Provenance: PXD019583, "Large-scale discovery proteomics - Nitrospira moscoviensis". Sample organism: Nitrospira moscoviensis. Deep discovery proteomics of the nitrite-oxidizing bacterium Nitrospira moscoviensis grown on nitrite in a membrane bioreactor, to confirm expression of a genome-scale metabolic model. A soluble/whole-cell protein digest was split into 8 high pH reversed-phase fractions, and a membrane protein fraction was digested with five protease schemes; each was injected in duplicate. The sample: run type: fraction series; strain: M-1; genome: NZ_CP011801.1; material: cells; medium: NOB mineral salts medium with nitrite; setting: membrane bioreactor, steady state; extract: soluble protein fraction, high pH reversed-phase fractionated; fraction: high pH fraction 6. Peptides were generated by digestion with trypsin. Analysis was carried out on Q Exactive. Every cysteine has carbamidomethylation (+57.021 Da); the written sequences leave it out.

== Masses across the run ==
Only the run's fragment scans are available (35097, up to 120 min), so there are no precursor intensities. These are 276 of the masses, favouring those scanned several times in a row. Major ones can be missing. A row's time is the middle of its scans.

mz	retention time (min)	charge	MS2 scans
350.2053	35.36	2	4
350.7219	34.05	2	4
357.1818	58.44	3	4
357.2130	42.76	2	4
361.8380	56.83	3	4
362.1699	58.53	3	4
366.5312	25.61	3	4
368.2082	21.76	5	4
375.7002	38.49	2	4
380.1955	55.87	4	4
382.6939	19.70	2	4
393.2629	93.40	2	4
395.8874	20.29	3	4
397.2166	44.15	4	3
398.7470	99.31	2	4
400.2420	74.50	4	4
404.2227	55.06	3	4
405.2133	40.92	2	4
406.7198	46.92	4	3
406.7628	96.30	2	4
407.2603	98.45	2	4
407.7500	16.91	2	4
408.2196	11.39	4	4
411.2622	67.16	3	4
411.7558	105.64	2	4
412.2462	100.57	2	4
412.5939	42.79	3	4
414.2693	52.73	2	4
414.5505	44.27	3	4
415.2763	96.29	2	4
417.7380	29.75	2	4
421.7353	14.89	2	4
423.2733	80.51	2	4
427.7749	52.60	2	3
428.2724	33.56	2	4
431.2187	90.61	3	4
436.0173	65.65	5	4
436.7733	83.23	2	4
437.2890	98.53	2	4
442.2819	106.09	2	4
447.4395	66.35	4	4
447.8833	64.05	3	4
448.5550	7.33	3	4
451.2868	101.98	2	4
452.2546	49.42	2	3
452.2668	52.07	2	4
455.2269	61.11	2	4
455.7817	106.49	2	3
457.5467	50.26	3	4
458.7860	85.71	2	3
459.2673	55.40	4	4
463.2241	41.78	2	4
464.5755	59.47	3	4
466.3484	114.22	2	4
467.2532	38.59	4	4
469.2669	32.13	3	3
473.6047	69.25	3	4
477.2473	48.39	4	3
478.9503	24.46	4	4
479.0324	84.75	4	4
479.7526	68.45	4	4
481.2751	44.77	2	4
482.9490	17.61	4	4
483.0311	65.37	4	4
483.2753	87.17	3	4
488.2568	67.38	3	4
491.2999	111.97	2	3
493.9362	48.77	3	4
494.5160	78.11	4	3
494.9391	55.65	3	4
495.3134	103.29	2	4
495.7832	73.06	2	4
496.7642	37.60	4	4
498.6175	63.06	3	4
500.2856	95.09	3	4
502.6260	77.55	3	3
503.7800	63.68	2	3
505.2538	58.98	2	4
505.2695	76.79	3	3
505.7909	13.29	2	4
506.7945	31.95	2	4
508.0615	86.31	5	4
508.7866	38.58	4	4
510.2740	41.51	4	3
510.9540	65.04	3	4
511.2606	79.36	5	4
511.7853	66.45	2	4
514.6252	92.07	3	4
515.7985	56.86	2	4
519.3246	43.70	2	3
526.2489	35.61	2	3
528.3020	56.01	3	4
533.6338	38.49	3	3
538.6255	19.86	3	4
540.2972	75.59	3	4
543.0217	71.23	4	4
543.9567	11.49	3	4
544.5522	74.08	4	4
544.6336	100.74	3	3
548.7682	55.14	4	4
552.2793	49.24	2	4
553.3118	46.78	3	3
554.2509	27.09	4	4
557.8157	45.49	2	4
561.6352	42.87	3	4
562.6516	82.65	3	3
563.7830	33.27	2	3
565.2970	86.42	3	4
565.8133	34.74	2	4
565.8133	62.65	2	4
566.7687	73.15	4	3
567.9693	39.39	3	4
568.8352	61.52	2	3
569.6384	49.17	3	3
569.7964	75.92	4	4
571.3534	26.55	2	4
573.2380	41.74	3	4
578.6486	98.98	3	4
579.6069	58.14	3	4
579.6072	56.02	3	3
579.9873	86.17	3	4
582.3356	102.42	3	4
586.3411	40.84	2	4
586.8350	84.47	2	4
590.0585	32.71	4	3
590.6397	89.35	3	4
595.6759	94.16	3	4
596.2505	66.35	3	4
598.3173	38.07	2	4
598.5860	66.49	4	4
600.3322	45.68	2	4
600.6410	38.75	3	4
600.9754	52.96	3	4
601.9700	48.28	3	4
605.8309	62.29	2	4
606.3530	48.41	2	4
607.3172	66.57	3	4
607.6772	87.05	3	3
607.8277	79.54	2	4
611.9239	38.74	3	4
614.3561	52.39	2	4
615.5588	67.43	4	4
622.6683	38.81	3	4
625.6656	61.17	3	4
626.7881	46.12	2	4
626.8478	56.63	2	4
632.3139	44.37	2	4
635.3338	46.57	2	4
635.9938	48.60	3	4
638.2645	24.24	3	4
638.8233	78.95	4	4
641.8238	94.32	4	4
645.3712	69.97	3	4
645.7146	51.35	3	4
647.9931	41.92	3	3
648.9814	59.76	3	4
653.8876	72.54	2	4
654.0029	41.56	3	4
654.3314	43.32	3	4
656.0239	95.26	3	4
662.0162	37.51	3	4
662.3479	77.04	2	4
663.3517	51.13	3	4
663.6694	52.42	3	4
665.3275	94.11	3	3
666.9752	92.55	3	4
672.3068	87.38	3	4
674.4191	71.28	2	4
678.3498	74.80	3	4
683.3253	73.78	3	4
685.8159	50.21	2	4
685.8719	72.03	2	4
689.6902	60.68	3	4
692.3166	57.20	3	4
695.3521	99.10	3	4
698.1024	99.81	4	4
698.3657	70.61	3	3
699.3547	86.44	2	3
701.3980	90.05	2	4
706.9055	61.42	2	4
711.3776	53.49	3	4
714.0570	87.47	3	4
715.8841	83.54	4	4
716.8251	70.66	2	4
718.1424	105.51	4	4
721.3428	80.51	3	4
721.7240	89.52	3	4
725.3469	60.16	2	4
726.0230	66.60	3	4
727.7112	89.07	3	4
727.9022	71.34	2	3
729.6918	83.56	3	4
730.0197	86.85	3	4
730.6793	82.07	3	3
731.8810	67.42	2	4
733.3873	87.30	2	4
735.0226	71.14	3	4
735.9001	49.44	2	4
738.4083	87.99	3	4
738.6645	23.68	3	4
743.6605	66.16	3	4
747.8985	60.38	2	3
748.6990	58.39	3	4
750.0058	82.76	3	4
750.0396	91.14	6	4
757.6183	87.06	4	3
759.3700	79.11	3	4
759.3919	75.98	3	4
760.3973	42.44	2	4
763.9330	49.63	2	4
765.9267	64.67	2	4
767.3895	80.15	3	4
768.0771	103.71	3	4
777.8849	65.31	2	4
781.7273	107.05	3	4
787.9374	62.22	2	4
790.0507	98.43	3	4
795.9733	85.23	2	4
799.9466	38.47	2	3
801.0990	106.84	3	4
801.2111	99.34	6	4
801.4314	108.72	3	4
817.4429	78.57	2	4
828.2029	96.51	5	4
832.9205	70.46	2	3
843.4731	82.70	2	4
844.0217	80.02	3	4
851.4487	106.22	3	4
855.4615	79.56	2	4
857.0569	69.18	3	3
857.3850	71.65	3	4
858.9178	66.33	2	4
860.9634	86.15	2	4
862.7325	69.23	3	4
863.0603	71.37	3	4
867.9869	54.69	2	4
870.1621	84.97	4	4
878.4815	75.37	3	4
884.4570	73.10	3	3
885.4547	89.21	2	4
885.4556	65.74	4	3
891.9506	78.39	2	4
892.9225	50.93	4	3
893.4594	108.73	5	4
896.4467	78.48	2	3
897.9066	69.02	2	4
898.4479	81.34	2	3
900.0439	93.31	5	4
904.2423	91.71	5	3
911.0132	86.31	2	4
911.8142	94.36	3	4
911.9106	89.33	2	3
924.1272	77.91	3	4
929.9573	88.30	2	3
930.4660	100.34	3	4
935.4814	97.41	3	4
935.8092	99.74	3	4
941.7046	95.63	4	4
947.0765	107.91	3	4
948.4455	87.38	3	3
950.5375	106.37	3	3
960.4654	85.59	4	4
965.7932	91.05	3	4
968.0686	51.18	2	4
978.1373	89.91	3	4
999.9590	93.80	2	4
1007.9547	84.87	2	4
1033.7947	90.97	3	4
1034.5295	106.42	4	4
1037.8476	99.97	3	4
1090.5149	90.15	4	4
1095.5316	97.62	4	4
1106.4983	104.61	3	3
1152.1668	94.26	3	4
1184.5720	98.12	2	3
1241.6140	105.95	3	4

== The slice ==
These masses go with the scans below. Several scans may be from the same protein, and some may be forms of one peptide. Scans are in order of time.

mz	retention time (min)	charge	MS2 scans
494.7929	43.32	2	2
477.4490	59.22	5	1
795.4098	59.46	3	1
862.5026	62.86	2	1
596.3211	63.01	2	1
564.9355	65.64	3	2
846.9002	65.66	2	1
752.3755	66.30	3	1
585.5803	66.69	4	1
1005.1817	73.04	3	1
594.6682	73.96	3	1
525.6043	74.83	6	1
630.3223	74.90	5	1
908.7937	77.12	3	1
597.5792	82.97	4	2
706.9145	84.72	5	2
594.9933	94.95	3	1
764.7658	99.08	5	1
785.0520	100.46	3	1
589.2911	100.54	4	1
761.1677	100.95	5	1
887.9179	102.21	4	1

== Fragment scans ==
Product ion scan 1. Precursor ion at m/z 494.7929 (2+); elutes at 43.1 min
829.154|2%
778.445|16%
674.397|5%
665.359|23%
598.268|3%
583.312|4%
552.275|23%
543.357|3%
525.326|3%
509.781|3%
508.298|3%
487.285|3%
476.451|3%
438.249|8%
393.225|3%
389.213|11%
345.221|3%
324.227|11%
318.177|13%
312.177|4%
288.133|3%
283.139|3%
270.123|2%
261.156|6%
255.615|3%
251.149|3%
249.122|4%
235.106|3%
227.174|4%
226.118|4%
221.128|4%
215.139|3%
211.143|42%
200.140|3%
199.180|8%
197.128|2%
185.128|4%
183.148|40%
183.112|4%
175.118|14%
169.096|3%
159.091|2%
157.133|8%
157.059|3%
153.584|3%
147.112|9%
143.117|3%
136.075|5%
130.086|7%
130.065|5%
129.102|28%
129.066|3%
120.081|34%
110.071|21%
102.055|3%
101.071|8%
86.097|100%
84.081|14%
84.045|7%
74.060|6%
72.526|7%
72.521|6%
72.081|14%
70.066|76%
Likeliest peptide: LPLIYAGNK [99%]
Protein: Methylaspartate mutase (NITMOv2_3302, A0A0K2GFF6)
Peak labels:
70.066,imm. P
84.081,imm. K-NH3
86.097,imm. L/I
101.071,int. AG-CO
129.066,int. AG
129.102,y1-H2O
130.086,y1-NH3
136.075,imm. Y
147.112,y1
183.148,a2
199.180,int. LI-CO
211.143,b2
227.174,int. LI
235.106,int. YA
261.156,y2
318.177,y3
324.227,b3
389.213,y4
438.249,y8++
552.275,y5
665.359,y6
778.445,y7

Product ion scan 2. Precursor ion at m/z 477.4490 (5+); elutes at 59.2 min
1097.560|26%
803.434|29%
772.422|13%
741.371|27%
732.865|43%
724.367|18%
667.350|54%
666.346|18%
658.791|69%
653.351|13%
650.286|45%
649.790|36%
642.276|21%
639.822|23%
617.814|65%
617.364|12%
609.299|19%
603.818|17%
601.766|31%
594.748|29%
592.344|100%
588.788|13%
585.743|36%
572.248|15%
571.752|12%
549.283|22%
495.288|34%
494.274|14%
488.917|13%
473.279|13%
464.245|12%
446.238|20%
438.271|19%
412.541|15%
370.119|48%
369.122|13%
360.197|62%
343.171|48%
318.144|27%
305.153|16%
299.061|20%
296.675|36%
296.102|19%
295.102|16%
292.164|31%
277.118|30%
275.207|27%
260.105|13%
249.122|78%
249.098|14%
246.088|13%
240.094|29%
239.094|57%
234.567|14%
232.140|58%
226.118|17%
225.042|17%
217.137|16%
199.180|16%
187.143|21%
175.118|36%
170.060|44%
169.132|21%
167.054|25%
Likeliest peptide: DKIHDVFLEHVMQQAPGYKK [99%]
Protein: Methylaspartate mutase (NITMOv2_3302, A0A0K2GFF6)
Peak labels:
226.118,b2-H2O
275.207,y2
296.675,y5++
305.153,b5++
318.144,int. PGY
438.271,y3
446.238,int. PGYK
488.917,b12+++
494.274,b4
495.288,y4
549.283,b9++
592.344,y5
609.299,b5
617.814,b10++
667.350,b11++
732.865,b12++
1097.560,b9

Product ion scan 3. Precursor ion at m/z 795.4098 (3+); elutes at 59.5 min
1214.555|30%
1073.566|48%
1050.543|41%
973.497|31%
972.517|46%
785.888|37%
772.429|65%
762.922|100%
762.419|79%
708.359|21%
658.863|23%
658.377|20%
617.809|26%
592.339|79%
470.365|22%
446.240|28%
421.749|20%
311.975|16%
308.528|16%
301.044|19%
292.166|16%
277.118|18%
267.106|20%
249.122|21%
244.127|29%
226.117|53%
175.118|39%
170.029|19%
Likeliest peptide: DKIHDVFLEHVMQQAPGYKK isolated at M+1 [90%]
Protein: Methylaspartate mutase (NITMOv2_3302, A0A0K2GFF6)
Peak labels:
226.117,b2-H2O
244.127,b2
592.339,y5
617.809,b10++
708.359,b6
1050.543,y9

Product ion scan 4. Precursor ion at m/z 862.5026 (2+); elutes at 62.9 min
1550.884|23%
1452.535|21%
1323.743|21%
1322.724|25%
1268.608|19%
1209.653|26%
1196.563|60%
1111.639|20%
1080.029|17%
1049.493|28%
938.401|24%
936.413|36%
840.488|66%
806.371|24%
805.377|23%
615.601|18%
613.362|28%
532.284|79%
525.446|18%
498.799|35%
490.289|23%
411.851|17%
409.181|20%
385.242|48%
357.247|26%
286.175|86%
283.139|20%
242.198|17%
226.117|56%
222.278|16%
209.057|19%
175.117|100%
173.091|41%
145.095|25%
Likeliest peptide: TALVITENIRPVLER [90%]
Protein: Methylaspartate mutase (NITMOv2_3302, A0A0K2GFF6)
Peak labels:
145.095,a2
173.091,b2
175.117,y1
286.175,b3
357.247,a4
385.242,b4
490.289,y8-NH3++
498.799,y8++
613.362,y5
1111.639,b10
1209.653,y10-NH3
1322.724,y11-NH3
Likely interfering peptide: SGGPQVFLMSADGSNVR (2+), giving y5 532.284, y8 805.377, y9 936.413, y10 1049.493, y11 1196.563

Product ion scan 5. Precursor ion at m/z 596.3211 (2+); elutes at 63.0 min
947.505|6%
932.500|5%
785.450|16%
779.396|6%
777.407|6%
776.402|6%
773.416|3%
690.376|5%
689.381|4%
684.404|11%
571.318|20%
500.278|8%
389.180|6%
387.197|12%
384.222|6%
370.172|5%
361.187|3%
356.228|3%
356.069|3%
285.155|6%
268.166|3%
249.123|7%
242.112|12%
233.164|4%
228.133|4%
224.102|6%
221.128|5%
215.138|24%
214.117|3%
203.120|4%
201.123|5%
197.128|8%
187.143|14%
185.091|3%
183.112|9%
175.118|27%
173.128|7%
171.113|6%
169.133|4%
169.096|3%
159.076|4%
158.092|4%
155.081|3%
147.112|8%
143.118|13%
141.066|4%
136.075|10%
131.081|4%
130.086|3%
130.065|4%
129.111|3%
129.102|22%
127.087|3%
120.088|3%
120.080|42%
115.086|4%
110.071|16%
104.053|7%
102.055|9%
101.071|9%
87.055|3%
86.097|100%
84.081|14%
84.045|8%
Likeliest peptide: GTTFTLALPDR [99%]
Protein: histidine kinase (NITMOv2_1387, A0A0K2GAB1)
Peak labels:
86.097,imm. L/I
120.080,imm. F
131.081,a2
141.066,b2-H2O
158.092,y1-NH3
159.076,b2
175.118,y1
187.143,int. TL-CO
197.128,int. TL-H2O
215.138,int. TL
221.128,int. TF-CO
242.112,b3-H2O
249.123,int. TF
370.172,y3-NH3
384.222,y7-H2O++
387.197,y3
389.180,b4-H2O
500.278,y4
571.318,y5
684.404,y6
785.450,y7

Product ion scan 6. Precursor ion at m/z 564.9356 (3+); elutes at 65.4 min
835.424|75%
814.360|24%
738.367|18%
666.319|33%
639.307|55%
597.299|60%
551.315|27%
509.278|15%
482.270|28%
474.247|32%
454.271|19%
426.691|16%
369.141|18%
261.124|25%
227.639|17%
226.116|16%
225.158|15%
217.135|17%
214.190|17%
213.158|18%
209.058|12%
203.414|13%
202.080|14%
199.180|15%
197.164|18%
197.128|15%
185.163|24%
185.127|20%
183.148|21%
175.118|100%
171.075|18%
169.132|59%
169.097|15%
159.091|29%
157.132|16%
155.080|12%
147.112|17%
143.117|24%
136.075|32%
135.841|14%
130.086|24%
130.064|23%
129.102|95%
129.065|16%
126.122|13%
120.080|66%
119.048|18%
Likeliest peptide: REPVDCTPVWFMR [99%]
Protein: Uroporphyrinogen decarboxylase (hemE, A0A0K2G989)
Peak labels:
120.080,imm. F
159.091,imm. W
175.118,y1
482.270,b4
597.299,b5
639.307,y4
738.367,y5
835.424,y6

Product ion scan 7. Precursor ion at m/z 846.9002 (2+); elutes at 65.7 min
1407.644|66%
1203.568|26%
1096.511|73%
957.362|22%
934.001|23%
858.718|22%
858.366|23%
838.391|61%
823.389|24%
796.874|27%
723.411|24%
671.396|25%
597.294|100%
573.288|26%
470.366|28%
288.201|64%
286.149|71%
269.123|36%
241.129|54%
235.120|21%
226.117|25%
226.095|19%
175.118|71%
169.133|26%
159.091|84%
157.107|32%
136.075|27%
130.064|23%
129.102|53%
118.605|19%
Likeliest peptide: REPVDCTPVWFMR [90%]
Protein: Uroporphyrinogen decarboxylase (hemE, A0A0K2G989)
Peak labels:
157.107,y1-H2O
159.091,imm. W
175.118,y1
269.123,b2-NH3
286.149,b2
597.294,b5
838.391,precursor-NH3++
858.366,b7
1096.511,y8
1407.644,y11

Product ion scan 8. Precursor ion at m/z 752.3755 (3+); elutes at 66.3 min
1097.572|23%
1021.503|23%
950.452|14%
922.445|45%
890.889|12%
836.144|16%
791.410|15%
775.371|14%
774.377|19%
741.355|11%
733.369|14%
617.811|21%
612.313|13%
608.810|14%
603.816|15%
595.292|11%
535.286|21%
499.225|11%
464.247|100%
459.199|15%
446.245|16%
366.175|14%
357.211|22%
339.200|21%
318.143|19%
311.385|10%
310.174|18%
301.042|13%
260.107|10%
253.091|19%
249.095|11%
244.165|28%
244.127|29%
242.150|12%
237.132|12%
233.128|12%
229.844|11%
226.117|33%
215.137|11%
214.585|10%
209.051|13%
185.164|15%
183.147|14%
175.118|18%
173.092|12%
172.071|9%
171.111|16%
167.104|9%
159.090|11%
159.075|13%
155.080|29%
Relative to scan 2, this peptide measures about 128.10 Da lighter. The peaks in common include scan 2's b9 and b10++. Shifted by that mass: that scan's y3 to 310.174 (y2 here), y5 to 464.247 (y4 here).
Likeliest peptide: DKIHDVFLEHVMQQAPGYK [99%]
Protein: Methylaspartate mutase (NITMOv2_3302, A0A0K2GFF6)
Peak labels:
155.080,int. PG
226.117,b2-H2O
237.132,int. HV
244.127,b2
253.091,int. HD
260.107,int. MQ
310.174,y2
318.143,int. PGY
339.200,b3-H2O
357.211,b3
366.175,int. IHD
459.199,int. MQQA
464.247,y4
499.225,int. HDVF
535.286,y5
608.810,b10-H2O++
617.811,b10++
774.377,y13++
791.410,y7
922.445,y8
1021.503,y9
1097.572,b9

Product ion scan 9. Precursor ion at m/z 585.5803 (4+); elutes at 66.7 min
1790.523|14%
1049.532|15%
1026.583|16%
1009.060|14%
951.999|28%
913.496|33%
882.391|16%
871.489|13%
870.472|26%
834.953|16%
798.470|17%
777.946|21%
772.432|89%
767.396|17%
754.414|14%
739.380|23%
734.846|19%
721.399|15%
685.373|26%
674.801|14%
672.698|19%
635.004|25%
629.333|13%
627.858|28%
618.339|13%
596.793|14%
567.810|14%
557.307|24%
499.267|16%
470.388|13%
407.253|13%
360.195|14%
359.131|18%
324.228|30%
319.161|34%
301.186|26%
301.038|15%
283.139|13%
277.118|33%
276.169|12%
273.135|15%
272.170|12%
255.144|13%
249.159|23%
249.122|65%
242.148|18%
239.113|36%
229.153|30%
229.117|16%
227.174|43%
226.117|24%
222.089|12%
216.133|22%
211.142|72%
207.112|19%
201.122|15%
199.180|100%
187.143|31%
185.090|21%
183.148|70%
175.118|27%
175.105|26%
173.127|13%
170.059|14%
Likeliest peptide: LPLIYAGNKDARPQIASVLGDK [90%]
Protein: Methylaspartate mutase (NITMOv2_3302, A0A0K2GFF6)
Peak labels:
183.148,a2
211.142,b2
319.161,y3
324.228,b3
557.307,y21++++
618.339,y6
627.858,y12++
635.004,y18+++
672.698,y19+++
685.373,y13++
834.953,y16++
870.472,y17++
913.496,y9-NH3
951.999,y18++

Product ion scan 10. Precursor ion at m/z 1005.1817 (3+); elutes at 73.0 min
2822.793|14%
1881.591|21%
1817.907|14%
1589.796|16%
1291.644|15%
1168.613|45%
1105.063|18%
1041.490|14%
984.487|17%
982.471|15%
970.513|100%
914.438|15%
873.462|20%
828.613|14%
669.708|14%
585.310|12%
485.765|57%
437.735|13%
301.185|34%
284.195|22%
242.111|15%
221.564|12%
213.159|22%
Likeliest peptide: GTTFTLALPDRTTVDQQPTPPLSSTSPGK [60%]
Protein: histidine kinase (NITMOv2_1387, A0A0K2GAB1), if the peptide is right
Peak labels:
242.111,b3-H2O
301.185,y3
485.765,y10++
873.462,y9
970.513,y10
1168.613,y12
1589.796,b15

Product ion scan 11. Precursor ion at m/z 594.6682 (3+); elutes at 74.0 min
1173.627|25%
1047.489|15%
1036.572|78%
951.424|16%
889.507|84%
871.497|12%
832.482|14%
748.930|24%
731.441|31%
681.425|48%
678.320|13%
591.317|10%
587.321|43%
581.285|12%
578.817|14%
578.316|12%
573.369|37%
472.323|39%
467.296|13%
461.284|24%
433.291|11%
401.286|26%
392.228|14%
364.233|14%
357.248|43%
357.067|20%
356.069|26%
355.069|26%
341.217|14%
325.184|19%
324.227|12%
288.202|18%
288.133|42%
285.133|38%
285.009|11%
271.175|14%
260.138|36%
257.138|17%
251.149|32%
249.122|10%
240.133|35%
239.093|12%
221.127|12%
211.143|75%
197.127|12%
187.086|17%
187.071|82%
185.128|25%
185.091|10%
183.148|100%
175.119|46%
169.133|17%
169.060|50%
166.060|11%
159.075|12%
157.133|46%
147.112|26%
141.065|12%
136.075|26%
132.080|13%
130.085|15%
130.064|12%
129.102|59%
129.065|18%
Likeliest peptide: EGVPLIHFGTGTTAILR [99%]
Protein: Uroporphyrinogen decarboxylase (hemE, A0A0K2G989)
Peak labels:
159.075,a2
169.060,b2-H2O
175.119,y1
187.071,b2
271.175,y2-NH3
288.202,y2
324.227,int. PLI
364.233,int. LIH
401.286,y3
461.284,int. PLIH
472.323,y4
573.369,y5
578.316,y11-H2O++
578.817,y11-H2O++ iso1
587.321,y11++
731.441,y7
748.930,y14++
832.482,y8
871.497,y9-H2O
889.507,y9
1036.572,y10
1173.627,y11

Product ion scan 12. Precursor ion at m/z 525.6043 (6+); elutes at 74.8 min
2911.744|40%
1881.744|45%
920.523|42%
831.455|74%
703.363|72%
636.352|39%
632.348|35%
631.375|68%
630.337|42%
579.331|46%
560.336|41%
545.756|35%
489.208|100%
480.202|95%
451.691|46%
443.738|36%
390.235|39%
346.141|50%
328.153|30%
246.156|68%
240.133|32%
Likeliest peptide: HESAEHAGTGLGLSIVHQIIQEHAGTVEAR isolated at M+1 [60%]
Protein: histidine kinase (NITMOv2_1387, A0A0K2GAB1), if the peptide is right
Peak labels:
246.156,y2
346.141,b6++
451.691,b9-H2O++
480.202,b10-H2O++
489.208,b10++
545.756,b11++
632.348,y6
703.363,y7

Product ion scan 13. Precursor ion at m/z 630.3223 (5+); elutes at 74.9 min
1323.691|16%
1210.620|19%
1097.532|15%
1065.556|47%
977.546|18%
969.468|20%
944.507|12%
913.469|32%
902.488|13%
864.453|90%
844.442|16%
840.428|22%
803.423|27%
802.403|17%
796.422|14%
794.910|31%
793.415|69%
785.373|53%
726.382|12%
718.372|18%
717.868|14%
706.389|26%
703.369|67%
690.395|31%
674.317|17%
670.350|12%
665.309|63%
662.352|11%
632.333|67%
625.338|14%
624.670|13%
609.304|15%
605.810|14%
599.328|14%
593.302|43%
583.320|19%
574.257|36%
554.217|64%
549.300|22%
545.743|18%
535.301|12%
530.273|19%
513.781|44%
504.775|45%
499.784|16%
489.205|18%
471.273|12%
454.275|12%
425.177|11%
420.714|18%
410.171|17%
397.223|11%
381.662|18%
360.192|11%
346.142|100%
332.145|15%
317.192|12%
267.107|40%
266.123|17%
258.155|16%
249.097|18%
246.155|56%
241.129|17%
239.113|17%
Likeliest peptide: HESAEHAGTGLGLSIVHQIIQEHAGTVEAR [99%]
Protein: histidine kinase (NITMOv2_1387, A0A0K2GAB1)
Peak labels:
239.113,a2
246.155,y2
249.097,b2-H2O
266.123,int. HQ
267.107,b2
346.142,b6++
381.662,b7++
410.171,b8++
420.714,y8++
425.177,b4
489.205,b10++
530.273,y14+++
545.743,b11++
554.217,b5
574.257,b12++
605.810,y11++
632.333,y6
662.352,y12++
665.309,b14-H2O++
674.317,b14++
703.369,y7
717.868,y13-NH3++
718.372,y13-NH3++ iso1
726.382,y13++
794.910,y14++
840.428,y8
844.442,y15++
944.507,y17++
969.468,y9
1097.532,y10
1210.620,y11
1323.691,y12

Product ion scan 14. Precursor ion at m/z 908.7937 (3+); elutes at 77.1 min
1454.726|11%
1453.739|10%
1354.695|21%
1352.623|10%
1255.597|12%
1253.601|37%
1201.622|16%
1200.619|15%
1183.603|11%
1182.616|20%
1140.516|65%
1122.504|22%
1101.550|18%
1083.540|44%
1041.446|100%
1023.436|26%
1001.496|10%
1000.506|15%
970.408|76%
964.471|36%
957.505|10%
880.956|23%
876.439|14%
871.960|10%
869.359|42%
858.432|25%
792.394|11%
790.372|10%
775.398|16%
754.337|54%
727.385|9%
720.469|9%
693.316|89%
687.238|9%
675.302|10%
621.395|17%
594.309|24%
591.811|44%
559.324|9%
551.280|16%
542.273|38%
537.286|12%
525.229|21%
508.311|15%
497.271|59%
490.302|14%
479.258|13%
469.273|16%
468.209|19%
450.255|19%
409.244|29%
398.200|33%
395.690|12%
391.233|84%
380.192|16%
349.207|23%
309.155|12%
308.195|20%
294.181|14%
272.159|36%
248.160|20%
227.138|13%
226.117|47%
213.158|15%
Likeliest peptide: TAVPGAPDSPAPPLTVIVATDCGSTTTK [99%]
Protein: Methylaspartate mutase (NITMOv2_3302, A0A0K2GFF6)
Peak labels:
213.158,int. VI
226.117,int. PGA
248.160,y2
272.159,b3
308.195,int. PPL
349.207,y3
409.244,int. PPLT
450.255,y4
468.209,int. PDSPA
469.273,a6
479.258,b6-H2O
497.271,b6
508.311,int. PPLTV
525.229,int. PGAPDS
537.286,y5
594.309,y6
621.395,int. PPLTVI
754.337,y7
775.398,y15-NH3++
869.359,y8
880.956,y17++
964.471,b11
970.408,y9
1023.436,y10-H2O
1041.446,y10
1122.504,y11-H2O
1140.516,y11
1253.601,y12
1354.695,b15-H2O

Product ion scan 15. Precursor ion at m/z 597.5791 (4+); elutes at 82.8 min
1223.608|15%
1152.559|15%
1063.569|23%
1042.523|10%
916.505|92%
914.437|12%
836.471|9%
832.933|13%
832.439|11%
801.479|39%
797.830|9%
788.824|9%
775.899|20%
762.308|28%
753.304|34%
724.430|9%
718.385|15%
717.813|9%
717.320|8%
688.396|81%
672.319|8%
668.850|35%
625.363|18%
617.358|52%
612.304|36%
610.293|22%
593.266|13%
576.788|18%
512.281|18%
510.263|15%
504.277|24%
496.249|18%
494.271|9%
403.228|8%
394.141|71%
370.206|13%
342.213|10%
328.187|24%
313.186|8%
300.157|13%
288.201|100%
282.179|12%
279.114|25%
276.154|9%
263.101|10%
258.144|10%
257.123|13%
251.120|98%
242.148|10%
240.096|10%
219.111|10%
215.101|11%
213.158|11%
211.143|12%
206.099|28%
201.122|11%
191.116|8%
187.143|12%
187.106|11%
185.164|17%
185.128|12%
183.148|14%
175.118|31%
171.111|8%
Likeliest peptide: AALGAGAIVIDVLASNDGRLPHEK [99%]
Protein: Methylaspartate mutase (NITMOv2_3302, A0A0K2GFF6)
Peak labels:
258.144,y2-H2O
276.154,y2
313.186,b4
494.271,b7-H2O
510.263,y4
512.281,b7
576.788,y10++
612.304,y11++
625.363,b8
668.850,y12++
718.385,y13++
724.430,b9
775.899,y14++
832.439,y15++
836.471,y7
1152.559,y10
1223.608,y11

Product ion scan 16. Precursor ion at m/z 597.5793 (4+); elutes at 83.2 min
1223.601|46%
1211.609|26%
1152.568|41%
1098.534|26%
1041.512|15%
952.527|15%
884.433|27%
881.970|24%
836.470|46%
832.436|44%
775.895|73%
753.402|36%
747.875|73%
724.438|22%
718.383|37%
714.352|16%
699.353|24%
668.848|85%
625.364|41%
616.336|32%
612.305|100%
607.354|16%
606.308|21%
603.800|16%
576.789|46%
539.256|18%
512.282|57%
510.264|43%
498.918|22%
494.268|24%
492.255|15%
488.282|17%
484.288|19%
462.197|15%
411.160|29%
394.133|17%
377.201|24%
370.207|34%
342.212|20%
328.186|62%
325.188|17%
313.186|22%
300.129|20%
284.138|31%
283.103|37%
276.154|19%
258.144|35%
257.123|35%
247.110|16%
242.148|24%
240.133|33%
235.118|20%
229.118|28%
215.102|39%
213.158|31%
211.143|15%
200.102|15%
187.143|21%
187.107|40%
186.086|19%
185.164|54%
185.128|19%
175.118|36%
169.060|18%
The same precursor as scan 15 and at about the same time. The peaks in common include that scan's y10, y10++, y11, y11++, y12++, y13++, y14++ and y15++.
Likeliest peptide: AALGAGAIVIDVLASNDGRLPHEK [99%]
Protein: Methylaspartate mutase (NITMOv2_3302, A0A0K2GFF6)
Peak labels:
185.128,int. AL
185.164,int. IV-CO
186.086,int. GAG
187.107,int. DV-CO
200.102,int. AGA
211.143,int. LP
213.158,int. IV
215.102,int. DV
229.118,int. ID
235.118,int. PH
242.148,int. ALG
257.123,int. GAGA
258.144,y2-H2O
276.154,y2
313.186,b4
328.186,int. VID
484.288,a7
492.255,y4-H2O
494.268,b7-H2O
510.264,y4
512.282,b7
576.789,y10++
607.354,b8-H2O
612.305,y11++
625.364,b8
668.848,y12++
718.383,y13++
775.895,y14++
832.436,y15++
836.470,y7
881.970,y16++
1152.568,y10
1223.601,y11

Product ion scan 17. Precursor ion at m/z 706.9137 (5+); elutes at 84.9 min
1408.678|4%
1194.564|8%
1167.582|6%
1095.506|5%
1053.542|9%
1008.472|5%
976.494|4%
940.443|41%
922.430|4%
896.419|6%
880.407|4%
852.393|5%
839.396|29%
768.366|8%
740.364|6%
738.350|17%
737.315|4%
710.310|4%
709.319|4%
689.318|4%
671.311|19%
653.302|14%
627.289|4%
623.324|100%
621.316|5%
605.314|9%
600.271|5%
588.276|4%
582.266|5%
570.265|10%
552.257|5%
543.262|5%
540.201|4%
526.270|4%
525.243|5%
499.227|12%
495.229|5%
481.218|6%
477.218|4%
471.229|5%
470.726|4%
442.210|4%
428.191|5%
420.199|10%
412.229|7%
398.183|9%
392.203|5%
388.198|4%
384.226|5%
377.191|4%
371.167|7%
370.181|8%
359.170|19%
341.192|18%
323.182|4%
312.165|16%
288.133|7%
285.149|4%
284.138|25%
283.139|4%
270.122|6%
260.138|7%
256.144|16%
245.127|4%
Likeliest peptide: no peptide assigned

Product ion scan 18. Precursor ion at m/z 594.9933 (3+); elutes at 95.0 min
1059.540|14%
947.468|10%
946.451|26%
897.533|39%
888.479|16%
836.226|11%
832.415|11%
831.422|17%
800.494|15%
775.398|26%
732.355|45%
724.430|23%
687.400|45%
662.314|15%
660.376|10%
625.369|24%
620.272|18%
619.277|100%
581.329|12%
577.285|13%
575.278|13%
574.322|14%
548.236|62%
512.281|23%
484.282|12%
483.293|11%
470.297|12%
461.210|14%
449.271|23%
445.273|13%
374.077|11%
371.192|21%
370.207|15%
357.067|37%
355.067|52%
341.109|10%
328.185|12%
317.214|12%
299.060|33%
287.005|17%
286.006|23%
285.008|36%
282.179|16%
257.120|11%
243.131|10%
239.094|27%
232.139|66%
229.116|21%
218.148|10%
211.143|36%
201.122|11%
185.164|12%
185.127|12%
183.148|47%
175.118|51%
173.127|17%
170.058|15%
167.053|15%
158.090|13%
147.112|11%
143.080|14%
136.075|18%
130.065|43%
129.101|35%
Against scan 15, the neutral mass is about 604.33 Da lighter. The peaks in common include scan 15's b7, b8 and b9. Moved by the same mass: scan 15's y7 to 232.139 (y2 here), y10 to 548.236 (y5 here), y11 to 619.277 (y6 here).
Likeliest peptide: AALGAGAIVIDVLASNDGR [99%]
Protein: Methylaspartate mutase (NITMOv2_3302, A0A0K2GFF6)
Peak labels:
143.080,b2
158.090,y1-NH3
175.118,y1
232.139,y2
328.185,int. VID
461.210,y4
484.282,a7
512.281,b7
548.236,y5
619.277,y6
625.369,b8
724.430,b9
732.355,y7
831.422,y8
946.451,y9
1059.540,y10
Likely interfering peptide: ISSMKDLLPILEQVAK (3+), giving y1 147.112, b2 201.122, y2 218.148, y3 317.214, y4 445.273, b6 662.314, y6 687.400, b7 775.398, b8 888.479, y8 897.533

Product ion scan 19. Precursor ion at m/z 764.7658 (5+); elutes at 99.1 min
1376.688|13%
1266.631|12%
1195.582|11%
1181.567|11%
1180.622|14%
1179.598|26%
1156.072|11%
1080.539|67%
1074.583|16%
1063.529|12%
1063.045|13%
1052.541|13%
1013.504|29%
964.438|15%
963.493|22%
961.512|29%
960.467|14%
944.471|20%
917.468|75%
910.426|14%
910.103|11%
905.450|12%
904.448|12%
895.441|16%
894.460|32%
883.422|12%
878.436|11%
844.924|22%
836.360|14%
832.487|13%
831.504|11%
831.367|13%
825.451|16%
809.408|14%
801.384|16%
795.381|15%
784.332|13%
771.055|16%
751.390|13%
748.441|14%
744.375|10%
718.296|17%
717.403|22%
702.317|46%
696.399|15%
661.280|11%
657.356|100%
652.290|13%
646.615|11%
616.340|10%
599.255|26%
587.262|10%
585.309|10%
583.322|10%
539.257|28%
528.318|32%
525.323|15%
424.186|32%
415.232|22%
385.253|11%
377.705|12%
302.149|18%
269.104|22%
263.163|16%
Likeliest peptide: SMRPDMILM(ox)SGGTDGGAVTHVVEMAEYVAAAEPRPR isolated at M+2 [80%] or SMRPDM(ox)ILMSGGTDGGAVTHVVEMAEYVAAAEPRPR isolated at M+2 [5%]
The site of the modification is ambiguous.
Protein: Methylaspartate mutase (NITMOv2_3302, A0A0K2GFF6)
Peak labels (best match):
263.163,y4++
525.323,y4
587.262,b5
718.296,b6
795.381,y14++
844.924,y15++
894.460,y16++
944.471,b8
1013.504,y18++
1063.045,y19++

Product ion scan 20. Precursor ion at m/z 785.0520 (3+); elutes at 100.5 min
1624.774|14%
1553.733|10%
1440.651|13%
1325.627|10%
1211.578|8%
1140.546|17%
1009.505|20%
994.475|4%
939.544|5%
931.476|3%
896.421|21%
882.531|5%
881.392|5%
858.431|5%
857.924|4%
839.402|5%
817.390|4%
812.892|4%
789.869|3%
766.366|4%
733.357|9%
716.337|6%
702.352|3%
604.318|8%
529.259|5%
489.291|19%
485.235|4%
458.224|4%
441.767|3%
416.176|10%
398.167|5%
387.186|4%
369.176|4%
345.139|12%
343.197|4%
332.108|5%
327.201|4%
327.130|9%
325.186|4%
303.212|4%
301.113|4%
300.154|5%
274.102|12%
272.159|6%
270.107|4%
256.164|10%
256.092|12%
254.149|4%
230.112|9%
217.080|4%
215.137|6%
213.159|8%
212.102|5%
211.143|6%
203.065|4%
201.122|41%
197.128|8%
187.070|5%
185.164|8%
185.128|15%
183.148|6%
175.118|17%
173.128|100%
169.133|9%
Likeliest peptide: SLADSAAIALDNAMLYEDWKR [99%]
Protein: histidine kinase (NITMOv2_1387, A0A0K2GAB1)
Peak labels:
173.128,a2
175.118,y1
185.128,int. LA
187.070,int. AD
201.122,b2
203.065,int. DS
212.102,int. SAA-H2O
230.112,int. SAA
254.149,b3-H2O
256.092,int. ADS-H2O
256.164,int. AAI
272.159,b3
274.102,int. ADS
300.154,int. LAD
301.113,int. DNA
303.212,y2
327.201,int. AAIA
343.197,int. SAAI
345.139,int. ADSA
369.176,b4-H2O
387.186,b4
489.291,y3
604.318,y4
716.337,y5-NH3
733.357,y5
812.892,y13++
896.421,y6
1009.505,y7
1140.546,y8
1211.578,y9
1325.627,y10
1440.651,y11
1553.733,y12
1624.774,y13

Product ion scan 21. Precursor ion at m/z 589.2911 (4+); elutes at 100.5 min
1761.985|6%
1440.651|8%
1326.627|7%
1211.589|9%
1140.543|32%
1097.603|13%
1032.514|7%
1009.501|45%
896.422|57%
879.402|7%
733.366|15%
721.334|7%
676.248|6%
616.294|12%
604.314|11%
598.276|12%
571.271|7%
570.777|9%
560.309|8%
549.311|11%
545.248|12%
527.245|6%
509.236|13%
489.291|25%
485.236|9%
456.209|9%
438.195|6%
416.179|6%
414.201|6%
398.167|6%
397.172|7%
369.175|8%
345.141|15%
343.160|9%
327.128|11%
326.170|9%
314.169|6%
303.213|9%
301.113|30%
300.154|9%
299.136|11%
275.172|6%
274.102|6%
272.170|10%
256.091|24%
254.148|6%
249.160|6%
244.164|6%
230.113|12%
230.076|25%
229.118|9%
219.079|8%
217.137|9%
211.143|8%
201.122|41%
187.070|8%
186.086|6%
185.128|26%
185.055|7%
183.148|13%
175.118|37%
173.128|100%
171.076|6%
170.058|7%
Likeliest peptide: SLADSAAIALDNAMLYEDWKR isolated at M+1 [98%]
Protein: histidine kinase (NITMOv2_1387, A0A0K2GAB1)
Peak labels:
173.128,a2
175.118,y1
185.128,int. LA
186.086,int. NA
187.070,int. AD
201.122,b2
229.118,int. LD
230.076,int. DN
230.113,int. SAA
244.164,a3
254.148,b3-H2O
256.091,int. ADS-H2O
274.102,int. ADS
300.154,int. LAD
301.113,int. DNA
303.213,y2
343.160,int. LDN
345.141,int. ADSA
369.175,b4-H2O
456.209,b5-H2O
489.291,y3
527.245,b6-H2O
545.248,b6
570.777,y8++
598.276,b7-H2O
604.314,y4
616.294,b7
733.366,y5
879.402,y6-NH3
896.422,y6
1009.501,y7
1140.543,y8
1211.589,y9
1326.627,b14-H2O
1440.651,y11

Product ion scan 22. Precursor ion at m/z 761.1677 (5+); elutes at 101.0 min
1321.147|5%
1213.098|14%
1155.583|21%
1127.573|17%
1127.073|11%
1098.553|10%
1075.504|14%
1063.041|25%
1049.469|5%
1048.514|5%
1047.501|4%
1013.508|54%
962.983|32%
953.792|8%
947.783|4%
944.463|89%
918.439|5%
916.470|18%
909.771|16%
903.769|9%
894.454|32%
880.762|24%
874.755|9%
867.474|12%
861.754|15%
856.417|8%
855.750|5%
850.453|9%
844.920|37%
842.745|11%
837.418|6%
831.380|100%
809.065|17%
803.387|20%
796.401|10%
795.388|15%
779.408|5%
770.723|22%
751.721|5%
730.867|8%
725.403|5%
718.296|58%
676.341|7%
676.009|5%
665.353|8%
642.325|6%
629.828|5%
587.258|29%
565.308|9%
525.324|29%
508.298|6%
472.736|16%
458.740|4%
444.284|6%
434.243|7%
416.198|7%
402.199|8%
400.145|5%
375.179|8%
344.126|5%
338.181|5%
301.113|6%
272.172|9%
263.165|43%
Likeliest peptide: SMRPDMILMSGGTDGGAVTHVVEMAEYVAAAEPRPR [99%]
Protein: Methylaspartate mutase (NITMOv2_3302, A0A0K2GFF6)
Peak labels:
263.165,y4++
272.172,y2
301.113,int. DGGA
338.181,int. VTH
344.126,int. PDM
375.179,b3
416.198,b7++
434.243,y8++
472.736,b8++
508.298,y4-NH3
525.324,y4
565.308,y10++
587.258,b5
629.828,y11++
642.325,y17+++
665.353,y12++
676.009,y18+++
676.341,y18+++ iso1
718.296,b6
725.403,y6
730.867,y13++
751.721,y21+++
770.723,y22+++
779.408,y7-NH3
795.388,y14++
803.387,a7
809.065,y23+++
831.380,b7
842.745,y24+++
844.920,y15++
850.453,y8-NH3
861.754,y25+++
867.474,y8
880.762,y26+++
894.454,y16++
909.771,y27+++
916.470,a8
944.463,b8
962.983,y17++
1013.508,y18++
1063.041,y19++
1075.504,b9
1098.553,y20++
1127.073,y21++
1127.573,y21++ iso1
1155.583,y22++
1213.098,y23++

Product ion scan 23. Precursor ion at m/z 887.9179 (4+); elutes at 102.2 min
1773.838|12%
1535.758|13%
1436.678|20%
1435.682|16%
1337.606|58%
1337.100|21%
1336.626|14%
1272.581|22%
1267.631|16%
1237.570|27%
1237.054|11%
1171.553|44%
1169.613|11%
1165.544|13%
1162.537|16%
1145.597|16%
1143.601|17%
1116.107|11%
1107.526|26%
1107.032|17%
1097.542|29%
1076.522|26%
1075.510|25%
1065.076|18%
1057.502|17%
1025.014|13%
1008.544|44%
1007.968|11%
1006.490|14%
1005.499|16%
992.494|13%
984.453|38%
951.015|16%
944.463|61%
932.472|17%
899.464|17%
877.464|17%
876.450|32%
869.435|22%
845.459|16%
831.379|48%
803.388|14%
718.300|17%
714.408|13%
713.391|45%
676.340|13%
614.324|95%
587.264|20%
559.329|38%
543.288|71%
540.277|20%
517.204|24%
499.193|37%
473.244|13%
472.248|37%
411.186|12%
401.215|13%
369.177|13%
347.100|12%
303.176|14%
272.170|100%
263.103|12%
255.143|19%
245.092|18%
Compared with scan 22, this peptide measures about 253.16 Da lighter. Recurring here: that scan's b5, b6, b7, b8, b9 and y2. Shifted by that mass: that scan's y6 to 472.248 (y4 here), y8 to 614.324 (y6 here).
Likeliest peptide: SMRPDMILMSGGTDGGAVTHVVEMAEYVAAAEPR [99%]
Protein: Methylaspartate mutase (NITMOv2_3302, A0A0K2GFF6)
Peak labels:
255.143,y2-NH3
272.170,y2
369.177,int. AAEP
401.215,y3
472.248,y4
473.244,int. DMIL
543.288,y5
587.264,b5
614.324,y6
713.391,y7
718.300,b6
803.388,a7
831.379,b7
876.450,y8
944.463,b8
1005.499,y9
1007.968,b20++
1057.502,b21++
1075.510,b9
1076.522,y10
1107.032,b22++
1107.526,b22++ iso1
1162.537,b10
1165.544,y23++
1171.553,b23++
1237.054,b24++
1237.570,y25++
1272.581,b25++
1336.626,y12
1337.100,b26++
1337.606,b26++ iso1
1435.682,y13
1436.678,y13 iso1

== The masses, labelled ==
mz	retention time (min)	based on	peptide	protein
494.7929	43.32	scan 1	LPLIYAGNK	Methylaspartate mutase (A0A0K2GFF6)
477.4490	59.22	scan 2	DKIHDVFLEHVMQQAPGYKK	Methylaspartate mutase (A0A0K2GFF6)
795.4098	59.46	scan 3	DKIHDVFLEHVMQQAPGYKK isolated at M+1	Methylaspartate mutase (A0A0K2GFF6)
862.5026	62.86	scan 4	TALVITENIRPVLER	Methylaspartate mutase (A0A0K2GFF6)
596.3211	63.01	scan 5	GTTFTLALPDR	histidine kinase (A0A0K2GAB1)
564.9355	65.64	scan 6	REPVDCTPVWFMR	hemE
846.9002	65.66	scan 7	REPVDCTPVWFMR	hemE
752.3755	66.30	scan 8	DKIHDVFLEHVMQQAPGYK	Methylaspartate mutase (A0A0K2GFF6)
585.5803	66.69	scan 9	LPLIYAGNKDARPQIASVLGDK	Methylaspartate mutase (A0A0K2GFF6)
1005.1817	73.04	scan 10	GTTFTLALPDRTTVDQQPTPPLSSTSPGK (uncertain)	histidine kinase (A0A0K2GAB1), if the peptide is right
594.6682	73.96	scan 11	EGVPLIHFGTGTTAILR	hemE
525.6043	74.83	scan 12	HESAEHAGTGLGLSIVHQIIQEHAGTVEAR isolated at M+1 (uncertain)	histidine kinase (A0A0K2GAB1), if the peptide is right
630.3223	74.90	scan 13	HESAEHAGTGLGLSIVHQIIQEHAGTVEAR	histidine kinase (A0A0K2GAB1)
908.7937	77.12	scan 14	TAVPGAPDSPAPPLTVIVATDCGSTTTK	Methylaspartate mutase (A0A0K2GFF6)
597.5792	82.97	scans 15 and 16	AALGAGAIVIDVLASNDGRLPHEK	Methylaspartate mutase (A0A0K2GFF6)
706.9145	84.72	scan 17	unlabelled	-
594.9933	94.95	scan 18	AALGAGAIVIDVLASNDGR	Methylaspartate mutase (A0A0K2GFF6)
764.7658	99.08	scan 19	SMRPDMILM(ox)SGGTDGGAVTHVVEMAEYVAAAEPRPR isolated at M+2 (site uncertain)	Methylaspartate mutase (A0A0K2GFF6)
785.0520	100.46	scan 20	SLADSAAIALDNAMLYEDWKR	histidine kinase (A0A0K2GAB1)
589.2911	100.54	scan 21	SLADSAAIALDNAMLYEDWKR isolated at M+1	histidine kinase (A0A0K2GAB1)
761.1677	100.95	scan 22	SMRPDMILMSGGTDGGAVTHVVEMAEYVAAAEPRPR	Methylaspartate mutase (A0A0K2GFF6)
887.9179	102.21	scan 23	SMRPDMILMSGGTDGGAVTHVVEMAEYVAAAEPR	Methylaspartate mutase (A0A0K2GFF6)

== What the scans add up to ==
- Scans 1, 2, 3, 4, 8, 9, 14, 15, 16, 18, 19, 22 and 23: 10 peptides of Methylaspartate mutase (NITMOv2_3302, A0A0K2GFF6). These scans cover residues 2-29, 131-154, 160-195, 202-238 and 246-265 of its 615 residues.
- Scans 5, 13, 20 and 21: 3 peptides of histidine kinase (NITMOv2_1387, A0A0K2GAB1). These scans cover residues 452-472, 664-693 and 699-709 of its 747 residues. Scans 10 and 12 may belong here too.
- Scans 6, 7 and 11: 2 peptides of Uroporphyrinogen decarboxylase (hemE, A0A0K2G989). These scans cover residues 11-23 and 231-247 of its 341 residues.